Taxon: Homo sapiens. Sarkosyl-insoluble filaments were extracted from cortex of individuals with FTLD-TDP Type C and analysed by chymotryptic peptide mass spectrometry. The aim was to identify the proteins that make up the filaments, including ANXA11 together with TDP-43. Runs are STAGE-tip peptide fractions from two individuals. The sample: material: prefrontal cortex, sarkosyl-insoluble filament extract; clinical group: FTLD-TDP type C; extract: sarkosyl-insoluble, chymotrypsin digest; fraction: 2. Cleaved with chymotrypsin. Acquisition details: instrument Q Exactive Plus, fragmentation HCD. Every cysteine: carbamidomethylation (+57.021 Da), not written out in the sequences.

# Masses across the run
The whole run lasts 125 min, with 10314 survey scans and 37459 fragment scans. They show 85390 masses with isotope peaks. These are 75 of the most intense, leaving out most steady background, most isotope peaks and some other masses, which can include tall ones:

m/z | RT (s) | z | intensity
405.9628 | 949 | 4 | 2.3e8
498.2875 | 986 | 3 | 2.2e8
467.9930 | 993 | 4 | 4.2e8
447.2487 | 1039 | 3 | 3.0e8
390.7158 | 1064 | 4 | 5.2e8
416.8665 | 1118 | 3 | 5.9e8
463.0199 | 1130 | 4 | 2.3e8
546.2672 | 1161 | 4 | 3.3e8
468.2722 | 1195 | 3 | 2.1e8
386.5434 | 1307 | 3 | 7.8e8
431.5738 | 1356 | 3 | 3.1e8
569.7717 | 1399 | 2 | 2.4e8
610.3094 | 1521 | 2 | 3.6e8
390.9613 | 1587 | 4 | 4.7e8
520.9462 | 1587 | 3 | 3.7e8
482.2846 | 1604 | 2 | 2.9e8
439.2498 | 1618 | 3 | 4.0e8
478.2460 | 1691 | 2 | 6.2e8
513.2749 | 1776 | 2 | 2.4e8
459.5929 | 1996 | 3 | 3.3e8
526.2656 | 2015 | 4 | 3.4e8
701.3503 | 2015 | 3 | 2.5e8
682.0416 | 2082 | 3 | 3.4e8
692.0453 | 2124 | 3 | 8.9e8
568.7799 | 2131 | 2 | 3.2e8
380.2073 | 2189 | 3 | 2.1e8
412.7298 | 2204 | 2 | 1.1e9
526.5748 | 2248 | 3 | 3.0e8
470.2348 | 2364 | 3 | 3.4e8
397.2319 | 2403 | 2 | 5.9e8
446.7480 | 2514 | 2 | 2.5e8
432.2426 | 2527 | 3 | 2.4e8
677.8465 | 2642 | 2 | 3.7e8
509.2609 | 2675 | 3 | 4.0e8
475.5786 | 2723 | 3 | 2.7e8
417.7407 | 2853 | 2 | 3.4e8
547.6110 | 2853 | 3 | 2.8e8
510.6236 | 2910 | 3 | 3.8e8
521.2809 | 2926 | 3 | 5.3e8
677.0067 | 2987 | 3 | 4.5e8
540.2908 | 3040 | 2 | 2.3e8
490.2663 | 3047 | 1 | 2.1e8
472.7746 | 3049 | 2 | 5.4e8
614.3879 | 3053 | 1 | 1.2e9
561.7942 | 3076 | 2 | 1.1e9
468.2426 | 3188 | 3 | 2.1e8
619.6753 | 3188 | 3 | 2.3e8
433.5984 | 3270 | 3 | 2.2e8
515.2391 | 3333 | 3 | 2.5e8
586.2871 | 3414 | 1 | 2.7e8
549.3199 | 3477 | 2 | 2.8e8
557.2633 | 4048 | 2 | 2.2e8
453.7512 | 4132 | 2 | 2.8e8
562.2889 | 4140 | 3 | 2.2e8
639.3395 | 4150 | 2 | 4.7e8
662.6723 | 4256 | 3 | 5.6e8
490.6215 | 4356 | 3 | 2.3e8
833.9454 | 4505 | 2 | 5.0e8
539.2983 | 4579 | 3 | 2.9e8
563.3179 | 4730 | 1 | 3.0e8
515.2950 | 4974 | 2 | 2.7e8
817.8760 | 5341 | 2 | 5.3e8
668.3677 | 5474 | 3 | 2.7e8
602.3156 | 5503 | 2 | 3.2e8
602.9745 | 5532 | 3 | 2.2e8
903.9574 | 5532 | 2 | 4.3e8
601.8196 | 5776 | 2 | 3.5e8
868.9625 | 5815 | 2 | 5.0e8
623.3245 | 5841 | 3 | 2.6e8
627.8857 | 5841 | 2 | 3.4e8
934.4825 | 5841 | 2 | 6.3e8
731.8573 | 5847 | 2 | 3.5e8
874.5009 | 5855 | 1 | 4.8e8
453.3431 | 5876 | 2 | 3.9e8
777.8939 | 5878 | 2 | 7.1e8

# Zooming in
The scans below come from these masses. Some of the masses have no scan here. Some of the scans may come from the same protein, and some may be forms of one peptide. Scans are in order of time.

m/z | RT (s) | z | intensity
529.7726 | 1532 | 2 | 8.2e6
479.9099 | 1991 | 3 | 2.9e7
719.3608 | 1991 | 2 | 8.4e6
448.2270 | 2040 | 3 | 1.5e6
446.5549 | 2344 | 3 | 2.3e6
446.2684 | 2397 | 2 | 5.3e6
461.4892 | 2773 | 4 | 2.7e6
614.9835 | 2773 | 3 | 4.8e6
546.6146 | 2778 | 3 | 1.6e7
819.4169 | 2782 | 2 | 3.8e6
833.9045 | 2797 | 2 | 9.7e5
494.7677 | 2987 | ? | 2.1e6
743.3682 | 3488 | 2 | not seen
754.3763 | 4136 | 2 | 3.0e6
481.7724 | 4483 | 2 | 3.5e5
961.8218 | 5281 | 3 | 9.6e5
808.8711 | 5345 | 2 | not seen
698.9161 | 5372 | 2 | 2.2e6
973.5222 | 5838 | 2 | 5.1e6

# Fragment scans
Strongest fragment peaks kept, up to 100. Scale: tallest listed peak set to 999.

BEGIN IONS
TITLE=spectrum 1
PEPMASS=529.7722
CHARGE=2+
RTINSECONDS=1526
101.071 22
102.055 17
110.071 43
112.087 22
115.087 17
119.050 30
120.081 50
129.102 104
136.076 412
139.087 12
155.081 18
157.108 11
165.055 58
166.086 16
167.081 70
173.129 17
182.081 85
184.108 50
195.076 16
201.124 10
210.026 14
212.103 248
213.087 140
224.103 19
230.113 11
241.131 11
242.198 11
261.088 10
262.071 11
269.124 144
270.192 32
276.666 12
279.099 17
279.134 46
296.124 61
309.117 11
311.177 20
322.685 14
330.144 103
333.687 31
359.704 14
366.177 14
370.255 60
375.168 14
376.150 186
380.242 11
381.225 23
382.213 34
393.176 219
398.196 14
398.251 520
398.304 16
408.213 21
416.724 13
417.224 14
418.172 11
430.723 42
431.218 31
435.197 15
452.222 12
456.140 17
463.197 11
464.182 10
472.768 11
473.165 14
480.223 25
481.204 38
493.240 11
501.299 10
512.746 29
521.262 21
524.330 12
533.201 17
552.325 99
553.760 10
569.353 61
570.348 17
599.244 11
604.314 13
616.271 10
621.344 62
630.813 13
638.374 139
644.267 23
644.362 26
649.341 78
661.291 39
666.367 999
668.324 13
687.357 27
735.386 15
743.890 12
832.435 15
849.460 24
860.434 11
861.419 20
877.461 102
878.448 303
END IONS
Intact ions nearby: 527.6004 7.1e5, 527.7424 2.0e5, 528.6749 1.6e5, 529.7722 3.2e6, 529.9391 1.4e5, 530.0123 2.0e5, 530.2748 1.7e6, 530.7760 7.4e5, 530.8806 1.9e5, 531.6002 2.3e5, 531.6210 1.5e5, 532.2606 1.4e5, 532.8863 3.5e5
Interpreted peaks: 182.081 y1, 296.124 y2, 393.176 y3, 661.291 y6, 270.192 b2, 398.251 b3, 552.325 b5, 276.666 b5++, 666.367 b6, 333.687 b6++, 382.213 b7++, 877.461 b8, 279.099 y2-NH3, 375.168 y3-H2O, 376.150 y3-NH3, 644.267 y6-NH3, 380.242 b3-H2O, 381.225 b3-NH3, 649.341 b6-NH3, 860.434 b8-NH3, 430.723 b8-NH3++, 242.198 a2, 370.255 a3, 524.330 a5, 638.374 a6, 521.262 p-NH3++, 155.081 int. PG, 184.108 int. NP-CO, 212.103 int. NP, 269.124 int. PGN, 366.177 int. PGNP, 101.071 imm Q, 112.087 imm R-NH3, 136.076 imm Y
Proposed peptide: RIQPGNPNY
Estimated probability: 99%

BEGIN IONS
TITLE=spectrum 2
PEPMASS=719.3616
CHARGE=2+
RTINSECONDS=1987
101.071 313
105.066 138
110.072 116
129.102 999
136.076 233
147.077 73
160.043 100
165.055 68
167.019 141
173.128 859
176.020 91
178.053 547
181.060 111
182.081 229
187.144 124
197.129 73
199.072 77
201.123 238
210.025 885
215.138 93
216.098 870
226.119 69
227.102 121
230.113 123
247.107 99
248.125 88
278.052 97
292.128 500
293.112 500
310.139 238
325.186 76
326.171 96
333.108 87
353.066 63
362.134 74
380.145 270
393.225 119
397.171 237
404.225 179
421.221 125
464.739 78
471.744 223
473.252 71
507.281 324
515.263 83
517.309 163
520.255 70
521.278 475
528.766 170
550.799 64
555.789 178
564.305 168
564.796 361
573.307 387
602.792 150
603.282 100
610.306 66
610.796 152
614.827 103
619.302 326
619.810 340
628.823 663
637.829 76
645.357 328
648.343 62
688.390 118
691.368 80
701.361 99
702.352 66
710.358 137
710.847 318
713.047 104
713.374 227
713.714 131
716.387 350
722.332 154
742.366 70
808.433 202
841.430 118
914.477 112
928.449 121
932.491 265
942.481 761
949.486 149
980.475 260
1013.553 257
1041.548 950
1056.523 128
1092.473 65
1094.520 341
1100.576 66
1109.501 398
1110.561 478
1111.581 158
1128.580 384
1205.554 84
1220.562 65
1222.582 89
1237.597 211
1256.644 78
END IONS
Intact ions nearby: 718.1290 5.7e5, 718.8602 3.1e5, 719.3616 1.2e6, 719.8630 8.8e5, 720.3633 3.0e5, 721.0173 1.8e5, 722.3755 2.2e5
Interpreted peaks: 182.081 y1, 310.139 y2, 397.171 y3, 722.332 y6, 1109.501 y9, 1237.597 y10, 619.302 y10++, 201.123 b2, 716.387 b6, 942.481 b8, 471.744 b8++, 1041.548 b9, 521.278 b9++, 1128.580 b10, 564.796 b10++, 1256.644 b11, 628.823 b11++, 292.128 y2-H2O, 293.112 y2-NH3, 380.145 y3-NH3, 1092.473 y9-NH3, 1220.562 y10-NH3, 1110.561 b10-H2O, 555.789 b10-H2O++, 173.128 a2, 688.390 a6, 1013.553 a9, 710.358 p-H2O++, 710.847 p-NH3++, 216.098 int. SQ, 227.102 int. PE, 326.171 int. PEV, 101.071 imm Q, 136.076 imm Y
Proposed peptide: SLKCRAPEVSQY
Estimated probability: 99%

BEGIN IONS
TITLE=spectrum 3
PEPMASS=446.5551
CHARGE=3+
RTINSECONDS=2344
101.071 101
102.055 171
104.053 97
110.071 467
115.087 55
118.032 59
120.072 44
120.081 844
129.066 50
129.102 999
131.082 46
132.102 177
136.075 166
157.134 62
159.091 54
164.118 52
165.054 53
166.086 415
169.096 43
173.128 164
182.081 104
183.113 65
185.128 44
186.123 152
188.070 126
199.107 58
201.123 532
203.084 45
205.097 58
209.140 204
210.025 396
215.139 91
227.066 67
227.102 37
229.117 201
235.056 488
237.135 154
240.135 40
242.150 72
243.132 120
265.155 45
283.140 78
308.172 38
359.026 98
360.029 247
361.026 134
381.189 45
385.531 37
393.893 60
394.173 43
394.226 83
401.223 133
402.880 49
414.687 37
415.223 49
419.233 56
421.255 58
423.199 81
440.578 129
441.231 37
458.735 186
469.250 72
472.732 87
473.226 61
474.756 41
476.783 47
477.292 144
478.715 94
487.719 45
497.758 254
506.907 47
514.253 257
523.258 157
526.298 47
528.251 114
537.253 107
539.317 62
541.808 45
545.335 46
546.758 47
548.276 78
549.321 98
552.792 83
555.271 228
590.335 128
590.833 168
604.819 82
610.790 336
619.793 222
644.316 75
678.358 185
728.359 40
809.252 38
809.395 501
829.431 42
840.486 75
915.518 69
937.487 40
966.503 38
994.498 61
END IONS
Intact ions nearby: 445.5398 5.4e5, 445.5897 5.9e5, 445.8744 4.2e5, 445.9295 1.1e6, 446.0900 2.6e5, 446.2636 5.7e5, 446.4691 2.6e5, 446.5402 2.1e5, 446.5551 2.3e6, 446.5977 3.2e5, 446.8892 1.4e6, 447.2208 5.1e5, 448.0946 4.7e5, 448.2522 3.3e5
Interpreted peaks: 166.086 y1, 265.155 y2, 549.321 y4, 678.358 y5, 809.395 y6, 937.487 y7, 469.250 y7++, 994.498 y8, 497.758 y8++, 555.271 y9++, 619.793 y10++, 229.117 b2, 473.226 b8++, 537.253 b9++, 546.758 y9-NH3++, 610.790 y10-H2O++, 528.251 b9-H2O++, 201.123 a2, 101.071 imm Q, 102.055 imm E, 104.053 imm M, 120.081 imm F
Proposed peptide: VEDGKMERQVF
Estimated probability: 99%

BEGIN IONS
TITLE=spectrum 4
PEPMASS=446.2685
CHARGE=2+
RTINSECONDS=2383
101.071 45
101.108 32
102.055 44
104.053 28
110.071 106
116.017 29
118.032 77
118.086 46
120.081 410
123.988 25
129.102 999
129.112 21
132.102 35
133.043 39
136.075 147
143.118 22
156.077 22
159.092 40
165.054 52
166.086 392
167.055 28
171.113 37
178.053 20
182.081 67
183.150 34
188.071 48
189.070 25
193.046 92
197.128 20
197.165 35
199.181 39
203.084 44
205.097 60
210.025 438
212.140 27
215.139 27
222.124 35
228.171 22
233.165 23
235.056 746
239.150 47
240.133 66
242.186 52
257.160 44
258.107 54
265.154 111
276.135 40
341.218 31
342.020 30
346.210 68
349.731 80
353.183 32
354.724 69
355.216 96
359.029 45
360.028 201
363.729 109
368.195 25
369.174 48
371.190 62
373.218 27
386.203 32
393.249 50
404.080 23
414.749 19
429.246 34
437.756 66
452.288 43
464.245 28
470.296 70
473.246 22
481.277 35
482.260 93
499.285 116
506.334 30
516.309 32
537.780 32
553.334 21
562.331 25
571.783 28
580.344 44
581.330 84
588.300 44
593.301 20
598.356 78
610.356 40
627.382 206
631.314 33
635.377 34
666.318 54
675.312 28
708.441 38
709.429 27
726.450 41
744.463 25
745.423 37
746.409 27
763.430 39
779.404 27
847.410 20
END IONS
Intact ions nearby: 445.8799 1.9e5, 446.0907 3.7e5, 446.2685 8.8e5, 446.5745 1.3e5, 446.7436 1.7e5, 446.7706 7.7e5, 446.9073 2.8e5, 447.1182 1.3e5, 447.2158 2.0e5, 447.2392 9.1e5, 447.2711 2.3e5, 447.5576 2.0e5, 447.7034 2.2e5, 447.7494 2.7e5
Interpreted peaks: 166.086 y1, 265.154 y2, 393.249 y3, 506.334 y4, 635.377 y5, 763.430 y6, 257.160 b2, 386.203 b3, 499.285 b4, 627.382 b5, 726.450 b6, 363.729 b6++, 745.423 y6-H2O, 746.409 y6-NH3, 373.218 y6-H2O++, 239.150 b2-H2O, 240.133 b2-NH3, 368.195 b3-H2O, 369.174 b3-NH3, 481.277 b4-H2O, 482.260 b4-NH3, 610.356 b5-NH3, 708.441 b6-H2O, 709.429 b6-NH3, 354.724 b6-H2O++, 355.216 b6-NH3++, 101.108 a1, 437.756 p-NH3++, 353.183 int. QEI-H2O, 371.190 int. QEI, 470.296 int. EIKV, 101.071 imm Q, 102.055 imm E, 120.081 imm F
Proposed peptide: KQEIKVF
Estimated probability: 99%

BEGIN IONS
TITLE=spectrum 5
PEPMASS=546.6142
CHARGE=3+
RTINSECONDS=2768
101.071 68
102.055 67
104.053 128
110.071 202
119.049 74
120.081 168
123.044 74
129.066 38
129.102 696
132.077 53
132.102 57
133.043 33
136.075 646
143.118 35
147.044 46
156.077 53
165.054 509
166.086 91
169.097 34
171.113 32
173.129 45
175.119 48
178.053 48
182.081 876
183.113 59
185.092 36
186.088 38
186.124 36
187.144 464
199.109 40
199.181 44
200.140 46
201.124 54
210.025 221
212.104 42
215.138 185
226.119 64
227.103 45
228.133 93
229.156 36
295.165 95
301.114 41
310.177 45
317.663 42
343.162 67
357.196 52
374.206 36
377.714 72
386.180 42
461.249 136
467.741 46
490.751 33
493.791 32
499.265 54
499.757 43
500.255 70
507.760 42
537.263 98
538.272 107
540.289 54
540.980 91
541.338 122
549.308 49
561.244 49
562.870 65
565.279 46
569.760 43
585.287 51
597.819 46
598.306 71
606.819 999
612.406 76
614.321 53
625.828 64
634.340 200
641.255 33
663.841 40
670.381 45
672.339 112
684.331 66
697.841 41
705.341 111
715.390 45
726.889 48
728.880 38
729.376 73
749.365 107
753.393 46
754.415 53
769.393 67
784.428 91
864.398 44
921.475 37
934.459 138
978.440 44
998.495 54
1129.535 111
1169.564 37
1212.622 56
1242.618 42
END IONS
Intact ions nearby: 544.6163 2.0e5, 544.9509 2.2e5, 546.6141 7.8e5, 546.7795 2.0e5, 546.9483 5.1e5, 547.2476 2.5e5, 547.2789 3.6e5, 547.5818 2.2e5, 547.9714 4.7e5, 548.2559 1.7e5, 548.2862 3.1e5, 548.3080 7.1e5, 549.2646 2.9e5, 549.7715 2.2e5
Interpreted peaks: 182.081 y1, 295.165 y2, 215.138 b2, 549.308 b10++, 1212.622 b11, 606.819 b11++, 672.339 b12++, 728.880 b13++, 597.819 b11-H2O++, 598.306 b11-NH3++, 187.144 a2, 301.114 int. GQD, 343.162 int. NVE, 101.071 imm Q, 102.055 imm E, 104.053 imm M, 136.075 imm Y
Proposed peptide: TIAKRNVEGQDMLY
Estimated probability: 90%

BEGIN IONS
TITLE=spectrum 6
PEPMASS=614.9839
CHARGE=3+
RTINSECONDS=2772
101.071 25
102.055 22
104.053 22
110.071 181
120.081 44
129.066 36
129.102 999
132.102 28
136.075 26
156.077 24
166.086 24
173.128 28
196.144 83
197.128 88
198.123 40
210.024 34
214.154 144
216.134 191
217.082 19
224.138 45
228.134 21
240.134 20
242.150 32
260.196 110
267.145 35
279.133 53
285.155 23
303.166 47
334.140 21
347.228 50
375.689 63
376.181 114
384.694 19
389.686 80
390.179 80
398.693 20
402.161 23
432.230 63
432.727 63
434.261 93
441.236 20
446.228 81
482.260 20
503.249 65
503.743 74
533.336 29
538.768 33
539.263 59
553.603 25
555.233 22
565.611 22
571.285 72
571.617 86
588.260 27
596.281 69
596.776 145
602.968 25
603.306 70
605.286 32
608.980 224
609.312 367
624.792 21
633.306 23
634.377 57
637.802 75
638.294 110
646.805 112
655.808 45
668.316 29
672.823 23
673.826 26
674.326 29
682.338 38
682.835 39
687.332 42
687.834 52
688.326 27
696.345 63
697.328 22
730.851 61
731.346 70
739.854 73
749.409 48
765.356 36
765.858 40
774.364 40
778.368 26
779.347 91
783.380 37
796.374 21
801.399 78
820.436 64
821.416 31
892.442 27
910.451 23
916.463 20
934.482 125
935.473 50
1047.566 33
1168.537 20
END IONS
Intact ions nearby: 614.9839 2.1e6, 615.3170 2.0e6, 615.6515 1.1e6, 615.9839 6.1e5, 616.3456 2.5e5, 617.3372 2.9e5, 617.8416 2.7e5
Interpreted peaks: 132.102 y1, 260.196 y2, 347.228 y3, 434.261 y4, 634.377 y6, 749.409 y7, 820.436 y8, 934.482 y9, 1047.566 y10, 672.823 y12++, 801.399 y14++, 242.150 b2, 796.374 b6, 398.693 b6++, 605.286 b10++, 655.808 b11++, 916.463 y9-H2O, 224.138 b2-H2O, 482.260 b4-NH3, 778.368 b6-H2O, 779.347 b6-NH3, 389.686 b6-H2O++, 390.179 b6-NH3++, 892.442 b7-NH3, 446.228 b7-H2O++, 503.249 b8-H2O++, 503.743 b8-NH3++, 538.768 b9-H2O++, 539.263 b9-NH3++, 596.281 b10-H2O++, 596.776 b10-NH3++, 646.805 b11-H2O++, 696.345 b12-H2O++, 739.854 b13-H2O++, 783.380 b14-H2O++, 101.071 a1, 214.154 a2, 608.980 p-H2O+++, 609.312 p-NH3+++, 198.123 int. SK-H2O, 216.134 int. SK, 217.082 int. DT, 228.134 int. LN, 285.155 int. SSK-H2O, 303.166 int. SSK, 402.161 int. NADT, 555.233 int. KECH, 102.055 imm E, 110.071 imm H
Proposed peptide: QIKECHLNADTVSSKL
Estimated probability: 99%

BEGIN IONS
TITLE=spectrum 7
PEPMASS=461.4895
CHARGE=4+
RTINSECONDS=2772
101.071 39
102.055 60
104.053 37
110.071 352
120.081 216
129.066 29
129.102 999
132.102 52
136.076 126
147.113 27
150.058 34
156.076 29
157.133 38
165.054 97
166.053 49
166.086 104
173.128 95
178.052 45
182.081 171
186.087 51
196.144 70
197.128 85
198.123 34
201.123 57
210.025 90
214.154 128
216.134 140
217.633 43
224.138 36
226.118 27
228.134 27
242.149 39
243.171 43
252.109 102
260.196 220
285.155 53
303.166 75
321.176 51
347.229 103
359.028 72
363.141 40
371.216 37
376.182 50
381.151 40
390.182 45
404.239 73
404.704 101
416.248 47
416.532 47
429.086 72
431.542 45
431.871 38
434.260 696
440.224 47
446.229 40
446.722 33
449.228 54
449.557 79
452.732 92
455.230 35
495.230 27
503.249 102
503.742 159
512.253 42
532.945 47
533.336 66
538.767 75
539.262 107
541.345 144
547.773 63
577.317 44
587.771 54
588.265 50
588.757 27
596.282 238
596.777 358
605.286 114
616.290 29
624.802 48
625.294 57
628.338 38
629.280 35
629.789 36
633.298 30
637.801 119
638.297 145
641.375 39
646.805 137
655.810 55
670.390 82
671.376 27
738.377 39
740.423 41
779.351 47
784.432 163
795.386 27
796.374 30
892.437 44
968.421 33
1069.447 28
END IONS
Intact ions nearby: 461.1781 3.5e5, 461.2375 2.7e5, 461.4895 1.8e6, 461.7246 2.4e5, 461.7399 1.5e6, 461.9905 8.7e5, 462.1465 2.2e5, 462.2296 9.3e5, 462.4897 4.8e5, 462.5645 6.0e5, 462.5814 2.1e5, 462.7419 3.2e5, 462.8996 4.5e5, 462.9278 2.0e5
The same neutral mass as scan 6, in a different charge state and at about the same time. Shared peaks include that scan's b2, b6, b10++, b11++, y1, y2, y3 and y4.
Interpreted peaks: 132.102 y1, 260.196 y2, 347.229 y3, 434.260 y4, 217.633 y4++, 242.149 b2, 796.374 b6, 455.230 b7++, 512.253 b8++, 547.773 b9++, 605.286 b10++, 655.810 b11++, 243.171 y2-NH3, 416.248 y4-H2O, 224.138 b2-H2O, 779.351 b6-NH3, 390.182 b6-NH3++, 892.437 b7-NH3, 446.229 b7-H2O++, 446.722 b7-NH3++, 503.249 b8-H2O++, 503.742 b8-NH3++, 538.767 b9-H2O++, 539.262 b9-NH3++, 596.282 b10-H2O++, 596.777 b10-NH3++, 646.805 b11-H2O++, 101.071 a1, 214.154 a2, 173.128 int. TV-CO, 186.087 int. NA, 198.123 int. SK-H2O, 201.123 int. TV, 216.134 int. SK, 228.134 int. LN, 285.155 int. SSK-H2O, 303.166 int. SSK, 102.055 imm E, 110.071 imm H
Proposed peptide: QIKECHLNADTVSSKL
Estimated probability: 99%

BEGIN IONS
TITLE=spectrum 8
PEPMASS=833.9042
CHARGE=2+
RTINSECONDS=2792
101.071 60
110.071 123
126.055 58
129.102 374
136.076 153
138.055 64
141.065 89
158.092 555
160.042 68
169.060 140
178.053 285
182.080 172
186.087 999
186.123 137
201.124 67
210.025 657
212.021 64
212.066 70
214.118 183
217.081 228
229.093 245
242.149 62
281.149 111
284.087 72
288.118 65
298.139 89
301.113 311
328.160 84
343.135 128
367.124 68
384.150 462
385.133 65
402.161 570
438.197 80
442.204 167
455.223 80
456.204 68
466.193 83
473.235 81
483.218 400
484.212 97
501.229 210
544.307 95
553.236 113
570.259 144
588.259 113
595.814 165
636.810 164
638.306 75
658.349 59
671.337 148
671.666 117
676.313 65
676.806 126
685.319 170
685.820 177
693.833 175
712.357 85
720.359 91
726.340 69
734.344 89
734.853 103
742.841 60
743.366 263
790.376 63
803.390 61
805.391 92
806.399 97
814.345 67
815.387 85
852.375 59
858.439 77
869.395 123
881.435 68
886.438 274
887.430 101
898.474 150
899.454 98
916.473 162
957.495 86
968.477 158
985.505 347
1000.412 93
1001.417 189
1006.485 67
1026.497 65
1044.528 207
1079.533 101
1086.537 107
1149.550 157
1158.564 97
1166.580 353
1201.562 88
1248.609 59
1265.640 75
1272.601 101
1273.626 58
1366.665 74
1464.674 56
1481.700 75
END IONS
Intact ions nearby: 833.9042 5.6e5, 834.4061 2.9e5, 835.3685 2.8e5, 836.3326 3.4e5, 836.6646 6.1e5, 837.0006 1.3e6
Interpreted peaks: 182.080 y1, 281.149 y2, 1079.533 y9, 1166.580 y10, 1265.640 y11, 1481.700 y13, 186.087 b2, 301.113 b3, 402.161 b4, 501.229 b5, 588.259 b6, 803.390 b8, 916.473 b9, 1044.528 b10, 1158.564 b11, 1272.601 b12, 636.810 b12++, 693.833 b13++, 743.366 b14++, 1149.550 y10-NH3, 1248.609 y11-NH3, 1464.674 y13-NH3, 169.060 b2-NH3, 284.087 b3-NH3, 384.150 b4-H2O, 385.133 b4-NH3, 483.218 b5-H2O, 570.259 b6-H2O, 899.454 b9-NH3, 685.319 b13-NH3++, 734.853 b14-NH3++, 158.092 a2, 473.235 a5, 186.123 int. NV-CO, 201.124 int. TV, 214.118 int. NV, 217.081 int. DT, 229.093 int. NN, 242.149 int. LQ, 288.118 int. ADT, 328.160 int. NNV, 343.135 int. NNN, 442.204 int. NNNV, 101.071 imm Q, 136.076 imm Y, 685.820 b13-NH3++ M+1
Proposed peptide: NADTVSSKLQNNNVY
Estimated probability: 99%

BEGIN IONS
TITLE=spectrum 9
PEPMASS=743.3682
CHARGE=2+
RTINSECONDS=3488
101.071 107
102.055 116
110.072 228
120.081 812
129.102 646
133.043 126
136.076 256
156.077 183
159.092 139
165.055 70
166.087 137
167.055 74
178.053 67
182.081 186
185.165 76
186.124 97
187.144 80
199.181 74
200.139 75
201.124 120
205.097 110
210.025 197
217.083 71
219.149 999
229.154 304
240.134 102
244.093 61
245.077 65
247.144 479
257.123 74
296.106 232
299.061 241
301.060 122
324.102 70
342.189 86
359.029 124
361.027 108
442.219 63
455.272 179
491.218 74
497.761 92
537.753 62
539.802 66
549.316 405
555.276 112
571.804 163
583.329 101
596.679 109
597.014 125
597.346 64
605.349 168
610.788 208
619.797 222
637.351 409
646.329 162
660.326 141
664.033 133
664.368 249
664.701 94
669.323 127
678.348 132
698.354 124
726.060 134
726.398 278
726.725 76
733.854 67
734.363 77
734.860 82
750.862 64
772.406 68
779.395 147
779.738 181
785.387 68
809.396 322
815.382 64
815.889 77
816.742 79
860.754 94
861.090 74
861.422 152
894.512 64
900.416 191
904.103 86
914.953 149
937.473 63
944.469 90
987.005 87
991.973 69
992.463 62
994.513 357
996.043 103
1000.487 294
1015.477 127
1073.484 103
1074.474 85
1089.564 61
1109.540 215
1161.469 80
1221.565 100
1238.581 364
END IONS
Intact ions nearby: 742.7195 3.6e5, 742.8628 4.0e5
Interpreted peaks: 166.087 y1, 549.316 y4, 678.348 y5, 809.396 y6, 994.513 y8, 497.761 y8++, 1109.540 y9, 555.276 y9++, 1238.581 y10, 619.797 y10++, 669.323 y11++, 247.144 b2, 491.218 b4, 610.788 b10++, 660.326 b11++, 1221.565 y10-NH3, 537.753 b9-H2O++, 219.149 a2, 733.854 p-H2O++, 101.071 imm Q, 102.055 imm E, 120.081 imm F
Proposed peptide: FVEDGKMERQVF via the M+1 peak
Estimated probability: 99%

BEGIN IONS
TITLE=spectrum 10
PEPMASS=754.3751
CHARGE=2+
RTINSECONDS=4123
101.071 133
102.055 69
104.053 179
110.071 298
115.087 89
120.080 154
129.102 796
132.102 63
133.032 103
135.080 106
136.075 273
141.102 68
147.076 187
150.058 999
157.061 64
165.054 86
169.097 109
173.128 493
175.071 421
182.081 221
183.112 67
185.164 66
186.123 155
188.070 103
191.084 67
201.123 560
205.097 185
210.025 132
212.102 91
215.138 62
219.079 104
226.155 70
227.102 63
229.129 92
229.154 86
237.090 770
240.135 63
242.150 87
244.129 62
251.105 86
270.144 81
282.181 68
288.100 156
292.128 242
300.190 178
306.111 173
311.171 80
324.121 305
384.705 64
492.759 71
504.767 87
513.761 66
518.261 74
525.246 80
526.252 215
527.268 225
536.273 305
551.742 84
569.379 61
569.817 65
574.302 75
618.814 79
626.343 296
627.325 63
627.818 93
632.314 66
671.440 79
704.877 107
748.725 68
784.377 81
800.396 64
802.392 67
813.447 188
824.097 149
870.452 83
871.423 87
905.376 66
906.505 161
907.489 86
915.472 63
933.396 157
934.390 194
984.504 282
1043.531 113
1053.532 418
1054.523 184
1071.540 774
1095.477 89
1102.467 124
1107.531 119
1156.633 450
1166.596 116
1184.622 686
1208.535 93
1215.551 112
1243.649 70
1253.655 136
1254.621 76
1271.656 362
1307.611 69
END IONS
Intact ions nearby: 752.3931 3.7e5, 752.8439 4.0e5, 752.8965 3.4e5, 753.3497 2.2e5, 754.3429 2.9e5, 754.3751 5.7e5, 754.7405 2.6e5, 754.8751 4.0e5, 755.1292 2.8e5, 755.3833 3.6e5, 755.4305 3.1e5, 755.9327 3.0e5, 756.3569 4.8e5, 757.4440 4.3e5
Interpreted peaks: 150.058 y1, 237.090 y2, 324.121 y3, 1095.477 y10, 1307.611 y12, 201.123 b2, 300.190 b3, 569.379 b5, 813.447 b7, 984.504 b9, 492.759 b9++, 1071.540 b10, 536.273 b10++, 1184.622 b11, 1271.656 b12, 219.079 y2-H2O, 306.111 y3-H2O, 183.112 b2-H2O, 282.181 b3-H2O, 1053.532 b10-H2O, 1054.523 b10-NH3, 527.268 b10-H2O++, 1253.655 b12-H2O, 1254.621 b12-NH3, 627.325 b12-H2O++, 627.818 b12-NH3++, 173.128 a2, 1156.633 a11, 147.076 int. SS-CO, 157.061 int. SS-H2O, 175.071 int. SS, 102.055 imm E, 104.053 imm M
Proposed peptide: SLVIREDGNSISSM
Estimated probability: 99%

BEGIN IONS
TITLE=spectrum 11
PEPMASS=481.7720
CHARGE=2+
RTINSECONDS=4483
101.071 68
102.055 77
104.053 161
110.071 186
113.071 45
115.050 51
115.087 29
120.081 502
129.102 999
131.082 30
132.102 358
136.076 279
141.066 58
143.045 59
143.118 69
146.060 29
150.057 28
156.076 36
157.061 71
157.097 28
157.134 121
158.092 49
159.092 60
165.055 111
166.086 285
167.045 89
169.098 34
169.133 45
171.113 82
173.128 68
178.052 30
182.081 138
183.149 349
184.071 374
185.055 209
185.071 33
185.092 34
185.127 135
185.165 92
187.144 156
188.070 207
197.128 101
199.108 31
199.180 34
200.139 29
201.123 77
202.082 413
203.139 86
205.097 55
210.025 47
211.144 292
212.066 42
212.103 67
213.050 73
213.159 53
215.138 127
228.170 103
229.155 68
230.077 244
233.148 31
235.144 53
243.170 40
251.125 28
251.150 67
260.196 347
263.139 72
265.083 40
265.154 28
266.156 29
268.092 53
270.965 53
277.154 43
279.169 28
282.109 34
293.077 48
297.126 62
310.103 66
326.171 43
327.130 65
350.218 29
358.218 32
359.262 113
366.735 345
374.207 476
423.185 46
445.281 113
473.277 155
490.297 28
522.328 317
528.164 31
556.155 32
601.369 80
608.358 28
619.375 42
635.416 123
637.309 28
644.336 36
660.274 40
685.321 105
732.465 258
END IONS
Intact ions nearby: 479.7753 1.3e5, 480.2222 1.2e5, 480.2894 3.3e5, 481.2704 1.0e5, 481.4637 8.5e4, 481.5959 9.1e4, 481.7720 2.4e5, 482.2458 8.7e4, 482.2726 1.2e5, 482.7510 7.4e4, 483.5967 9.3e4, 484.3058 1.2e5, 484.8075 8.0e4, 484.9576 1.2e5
Interpreted peaks: 132.102 y1, 260.196 y2, 359.262 y3, 522.328 y4, 635.416 y5, 732.465 y6, 366.735 y6++, 230.077 b2, 327.130 b3, 243.170 y2-NH3, 358.218 y6-NH3++, 212.066 b2-H2O, 213.050 b2-NH3, 310.103 b3-NH3, 423.185 b4-NH3, 685.321 b6-NH3, 202.082 a2, 326.171 int. DPI, 374.207 int. PIY, 473.277 int. PIYV, 601.369 int. PIYVK, 136.076 imm Y
Proposed peptide: NDPIYVKL via the M+1 peak
Estimated probability: 99%

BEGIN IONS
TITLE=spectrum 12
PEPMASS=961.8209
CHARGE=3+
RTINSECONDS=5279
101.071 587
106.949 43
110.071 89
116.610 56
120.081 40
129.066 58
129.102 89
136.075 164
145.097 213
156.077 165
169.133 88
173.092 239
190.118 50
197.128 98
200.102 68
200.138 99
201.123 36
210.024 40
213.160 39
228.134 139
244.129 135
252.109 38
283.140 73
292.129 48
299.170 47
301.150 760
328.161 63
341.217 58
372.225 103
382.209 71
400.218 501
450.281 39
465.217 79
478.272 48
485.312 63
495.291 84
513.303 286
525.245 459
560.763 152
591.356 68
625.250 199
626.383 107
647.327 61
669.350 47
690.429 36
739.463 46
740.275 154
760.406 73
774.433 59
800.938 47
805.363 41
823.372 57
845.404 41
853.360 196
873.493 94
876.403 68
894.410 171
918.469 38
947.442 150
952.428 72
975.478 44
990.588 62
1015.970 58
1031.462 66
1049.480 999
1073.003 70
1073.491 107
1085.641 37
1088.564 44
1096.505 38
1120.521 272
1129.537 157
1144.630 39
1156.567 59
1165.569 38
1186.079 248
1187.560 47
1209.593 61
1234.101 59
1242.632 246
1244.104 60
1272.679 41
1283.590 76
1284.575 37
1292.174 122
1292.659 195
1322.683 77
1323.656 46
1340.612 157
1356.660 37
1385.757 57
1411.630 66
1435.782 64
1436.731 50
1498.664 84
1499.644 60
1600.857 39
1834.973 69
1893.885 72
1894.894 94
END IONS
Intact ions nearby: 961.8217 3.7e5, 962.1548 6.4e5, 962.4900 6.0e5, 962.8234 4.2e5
Interpreted peaks: no ion series assigned
Proposed peptide: unknown

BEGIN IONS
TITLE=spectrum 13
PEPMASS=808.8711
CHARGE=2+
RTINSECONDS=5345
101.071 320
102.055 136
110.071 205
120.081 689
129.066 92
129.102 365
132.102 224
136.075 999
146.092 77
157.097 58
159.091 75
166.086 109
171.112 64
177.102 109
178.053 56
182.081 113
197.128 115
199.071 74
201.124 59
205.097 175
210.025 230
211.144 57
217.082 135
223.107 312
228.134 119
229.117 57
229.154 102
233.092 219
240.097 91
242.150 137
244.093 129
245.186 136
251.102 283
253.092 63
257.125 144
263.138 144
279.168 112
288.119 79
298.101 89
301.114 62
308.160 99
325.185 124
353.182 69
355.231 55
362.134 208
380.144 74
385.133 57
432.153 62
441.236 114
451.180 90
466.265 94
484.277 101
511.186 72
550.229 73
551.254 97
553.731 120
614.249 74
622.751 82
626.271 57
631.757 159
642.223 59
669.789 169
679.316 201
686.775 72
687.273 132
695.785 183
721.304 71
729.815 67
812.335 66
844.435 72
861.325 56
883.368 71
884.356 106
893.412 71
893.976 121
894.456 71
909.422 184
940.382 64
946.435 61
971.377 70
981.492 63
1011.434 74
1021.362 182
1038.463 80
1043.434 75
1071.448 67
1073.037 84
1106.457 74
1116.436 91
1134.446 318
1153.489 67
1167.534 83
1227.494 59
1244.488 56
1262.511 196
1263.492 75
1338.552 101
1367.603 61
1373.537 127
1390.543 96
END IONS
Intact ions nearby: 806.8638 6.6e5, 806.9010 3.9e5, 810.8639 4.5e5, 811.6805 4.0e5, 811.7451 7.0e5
Interpreted peaks: 132.102 y1, 279.168 y2, 253.092 b2, 551.254 b5, 679.316 b6, 909.422 b8, 1038.463 b9, 1153.489 b10, 1338.552 b12, 669.789 b12++, 101.071 imm Q, 102.055 imm E, 110.071 imm H, 120.081 imm F
Proposed peptide: HDINAQMVEDQGFL
Estimated probability: 99%

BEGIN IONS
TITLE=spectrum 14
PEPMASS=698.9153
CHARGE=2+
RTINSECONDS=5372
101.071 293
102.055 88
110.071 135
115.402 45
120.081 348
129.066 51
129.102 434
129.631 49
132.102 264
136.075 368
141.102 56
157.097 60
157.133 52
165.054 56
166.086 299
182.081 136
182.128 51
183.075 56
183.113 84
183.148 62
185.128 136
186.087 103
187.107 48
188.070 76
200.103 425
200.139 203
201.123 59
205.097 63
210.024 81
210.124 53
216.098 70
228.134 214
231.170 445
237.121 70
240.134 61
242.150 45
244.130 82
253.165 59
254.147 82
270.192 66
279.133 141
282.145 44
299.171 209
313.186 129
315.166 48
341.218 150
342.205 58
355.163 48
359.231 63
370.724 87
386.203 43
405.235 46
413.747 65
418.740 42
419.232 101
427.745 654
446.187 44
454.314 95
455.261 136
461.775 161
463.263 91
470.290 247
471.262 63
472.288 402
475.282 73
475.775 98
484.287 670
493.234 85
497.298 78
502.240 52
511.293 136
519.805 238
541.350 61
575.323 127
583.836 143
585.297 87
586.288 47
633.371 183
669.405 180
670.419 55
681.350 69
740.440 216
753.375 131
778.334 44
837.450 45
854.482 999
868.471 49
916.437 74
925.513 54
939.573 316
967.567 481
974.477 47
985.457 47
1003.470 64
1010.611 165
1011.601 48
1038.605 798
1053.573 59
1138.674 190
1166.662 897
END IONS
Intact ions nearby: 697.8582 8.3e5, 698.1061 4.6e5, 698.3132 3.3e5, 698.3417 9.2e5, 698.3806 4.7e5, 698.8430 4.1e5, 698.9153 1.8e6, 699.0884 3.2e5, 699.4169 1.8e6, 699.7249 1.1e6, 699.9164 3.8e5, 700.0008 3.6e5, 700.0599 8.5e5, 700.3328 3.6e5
Interpreted peaks: 132.102 y1, 231.170 y2, 359.231 y3, 270.192 b2, 454.314 b4, 541.350 b5, 669.405 b6, 740.440 b7, 370.724 b7++, 854.482 b8, 427.745 b8++, 967.567 b9, 484.287 b9++, 1038.605 b10, 519.805 b10++, 1166.662 b11, 583.836 b11++, 633.371 b12++, 341.218 y3-H2O, 342.205 y3-NH3, 925.513 y9-H2O, 253.165 b2-NH3, 837.450 b8-NH3, 418.740 b8-H2O++, 419.232 b8-NH3++, 475.282 b9-H2O++, 475.775 b9-NH3++, 511.293 b10-NH3++, 575.323 b11-NH3++, 939.573 a9, 1010.611 a10, 1138.674 a11, 157.133 int. LA-CO, 185.128 int. LA, 186.087 int. AN, 200.103 int. QA, 200.139 int. NI-CO, 216.098 int. SQ, 228.134 int. NI, 299.171 int. ANI, 313.186 int. IAQ, 101.071 imm Q
Proposed peptide: IRLASQANIAQVL
Estimated probability: 99%

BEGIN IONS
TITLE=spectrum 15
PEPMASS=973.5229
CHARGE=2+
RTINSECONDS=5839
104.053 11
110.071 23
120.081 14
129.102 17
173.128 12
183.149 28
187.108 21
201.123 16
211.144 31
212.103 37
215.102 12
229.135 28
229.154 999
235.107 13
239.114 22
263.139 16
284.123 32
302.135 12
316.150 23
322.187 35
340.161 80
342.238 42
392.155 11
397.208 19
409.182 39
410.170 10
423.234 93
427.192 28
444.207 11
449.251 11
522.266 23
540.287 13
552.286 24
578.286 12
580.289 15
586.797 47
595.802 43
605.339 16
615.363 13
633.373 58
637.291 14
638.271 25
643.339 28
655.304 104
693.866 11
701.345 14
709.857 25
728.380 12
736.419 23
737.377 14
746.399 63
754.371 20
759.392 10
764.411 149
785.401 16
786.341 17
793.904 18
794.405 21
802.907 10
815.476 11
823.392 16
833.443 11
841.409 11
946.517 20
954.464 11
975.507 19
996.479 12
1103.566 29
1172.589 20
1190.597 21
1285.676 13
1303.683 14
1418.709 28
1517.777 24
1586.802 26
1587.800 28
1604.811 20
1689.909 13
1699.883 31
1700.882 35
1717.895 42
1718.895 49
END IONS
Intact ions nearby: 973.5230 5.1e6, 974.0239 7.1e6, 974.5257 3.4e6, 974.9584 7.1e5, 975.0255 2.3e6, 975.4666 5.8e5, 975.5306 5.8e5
Interpreted peaks: 229.154 y2, 342.238 y3, 322.187 b3, 423.234 b4, 633.373 b6, 764.411 b7, 975.507 b9, 1103.566 b10, 552.286 b10++, 1190.597 b11, 595.802 b11++, 1303.683 b12, 1418.709 b13, 709.857 b13++, 1517.777 b14, 759.392 b14++, 1604.811 b15, 802.907 b15++, 1717.895 b16, 211.144 y2-H2O, 615.363 b6-H2O, 746.399 b7-H2O, 1172.589 b11-H2O, 586.797 b11-H2O++, 1285.676 b12-H2O, 643.339 b12-H2O++, 701.345 b13-NH3++, 1586.802 b15-H2O, 793.904 b15-H2O++, 1699.883 b16-H2O, 736.419 a7, 173.128 int. SI-CO, 187.108 int. VS, 201.123 int. SI, 212.103 int. PN, 215.102 int. DV, 239.114 int. HT, 284.123 int. DVS-H2O, 302.135 int. DVS, 316.150 int. SID, 340.161 int. PNQ, 427.192 int. PNQS, 444.207 int. QSID, 449.251 int. IHTP, 655.304 int. PNQSID, 104.053 imm M, 110.071 imm H, 794.405 b15-H2O++ M+1, 1587.800 b15-H2O M+1, 1700.882 b16-H2O M+1, 1718.895 b16 M+1
Proposed peptide: AIHTPLMPNQSIDVSLPL
Estimated probability: 99%

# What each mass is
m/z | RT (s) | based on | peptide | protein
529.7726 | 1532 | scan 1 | RIQPGNPNY | AP2B1
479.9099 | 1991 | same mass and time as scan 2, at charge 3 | SLKCRAPEVSQY | AP2B1
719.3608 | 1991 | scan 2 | SLKCRAPEVSQY | AP2B1
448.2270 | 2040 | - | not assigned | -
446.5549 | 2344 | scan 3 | VEDGKMERQVF | AP2B1
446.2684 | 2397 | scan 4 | KQEIKVF | AP2B1
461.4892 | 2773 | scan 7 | QIKECHLNADTVSSKL | AP2B1
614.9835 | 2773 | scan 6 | QIKECHLNADTVSSKL | AP2B1
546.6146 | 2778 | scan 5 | TIAKRNVEGQDMLY | AP2B1
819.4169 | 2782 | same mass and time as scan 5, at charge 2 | TIAKRNVEGQDMLY | AP2B1
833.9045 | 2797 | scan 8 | NADTVSSKLQNNNVY | AP2B1
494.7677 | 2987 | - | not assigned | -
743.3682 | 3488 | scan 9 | FVEDGKMERQVF via the M+1 peak | AP2B1
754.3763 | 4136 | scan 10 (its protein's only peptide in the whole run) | SLVIREDGNSISSM | SLC15A2 (rests on one peptide)
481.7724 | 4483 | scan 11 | NDPIYVKL via the M+1 peak | AP2B1 (or a close relative)
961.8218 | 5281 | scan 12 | not assigned | -
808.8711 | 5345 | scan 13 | HDINAQMVEDQGFL | AP2B1
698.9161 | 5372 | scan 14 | IRLASQANIAQVL | AP2B1 (or a close relative)
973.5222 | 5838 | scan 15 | AIHTPLMPNQSIDVSLPL | AP2B1

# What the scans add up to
- Scans 1, 2, 3, 4, 5, 6, 7, 8, 9, 11, 13, 14 and 15: 12 peptides of AP-2 complex subunit beta (AP2B1, P63010). These scans cover residues 149-162, 318-324, 329-336, 343-355, 771-788, 826-837, 853-888, 904-912 and 915-926 of its 937 residues. 2 of the peptides could also come from a close relative.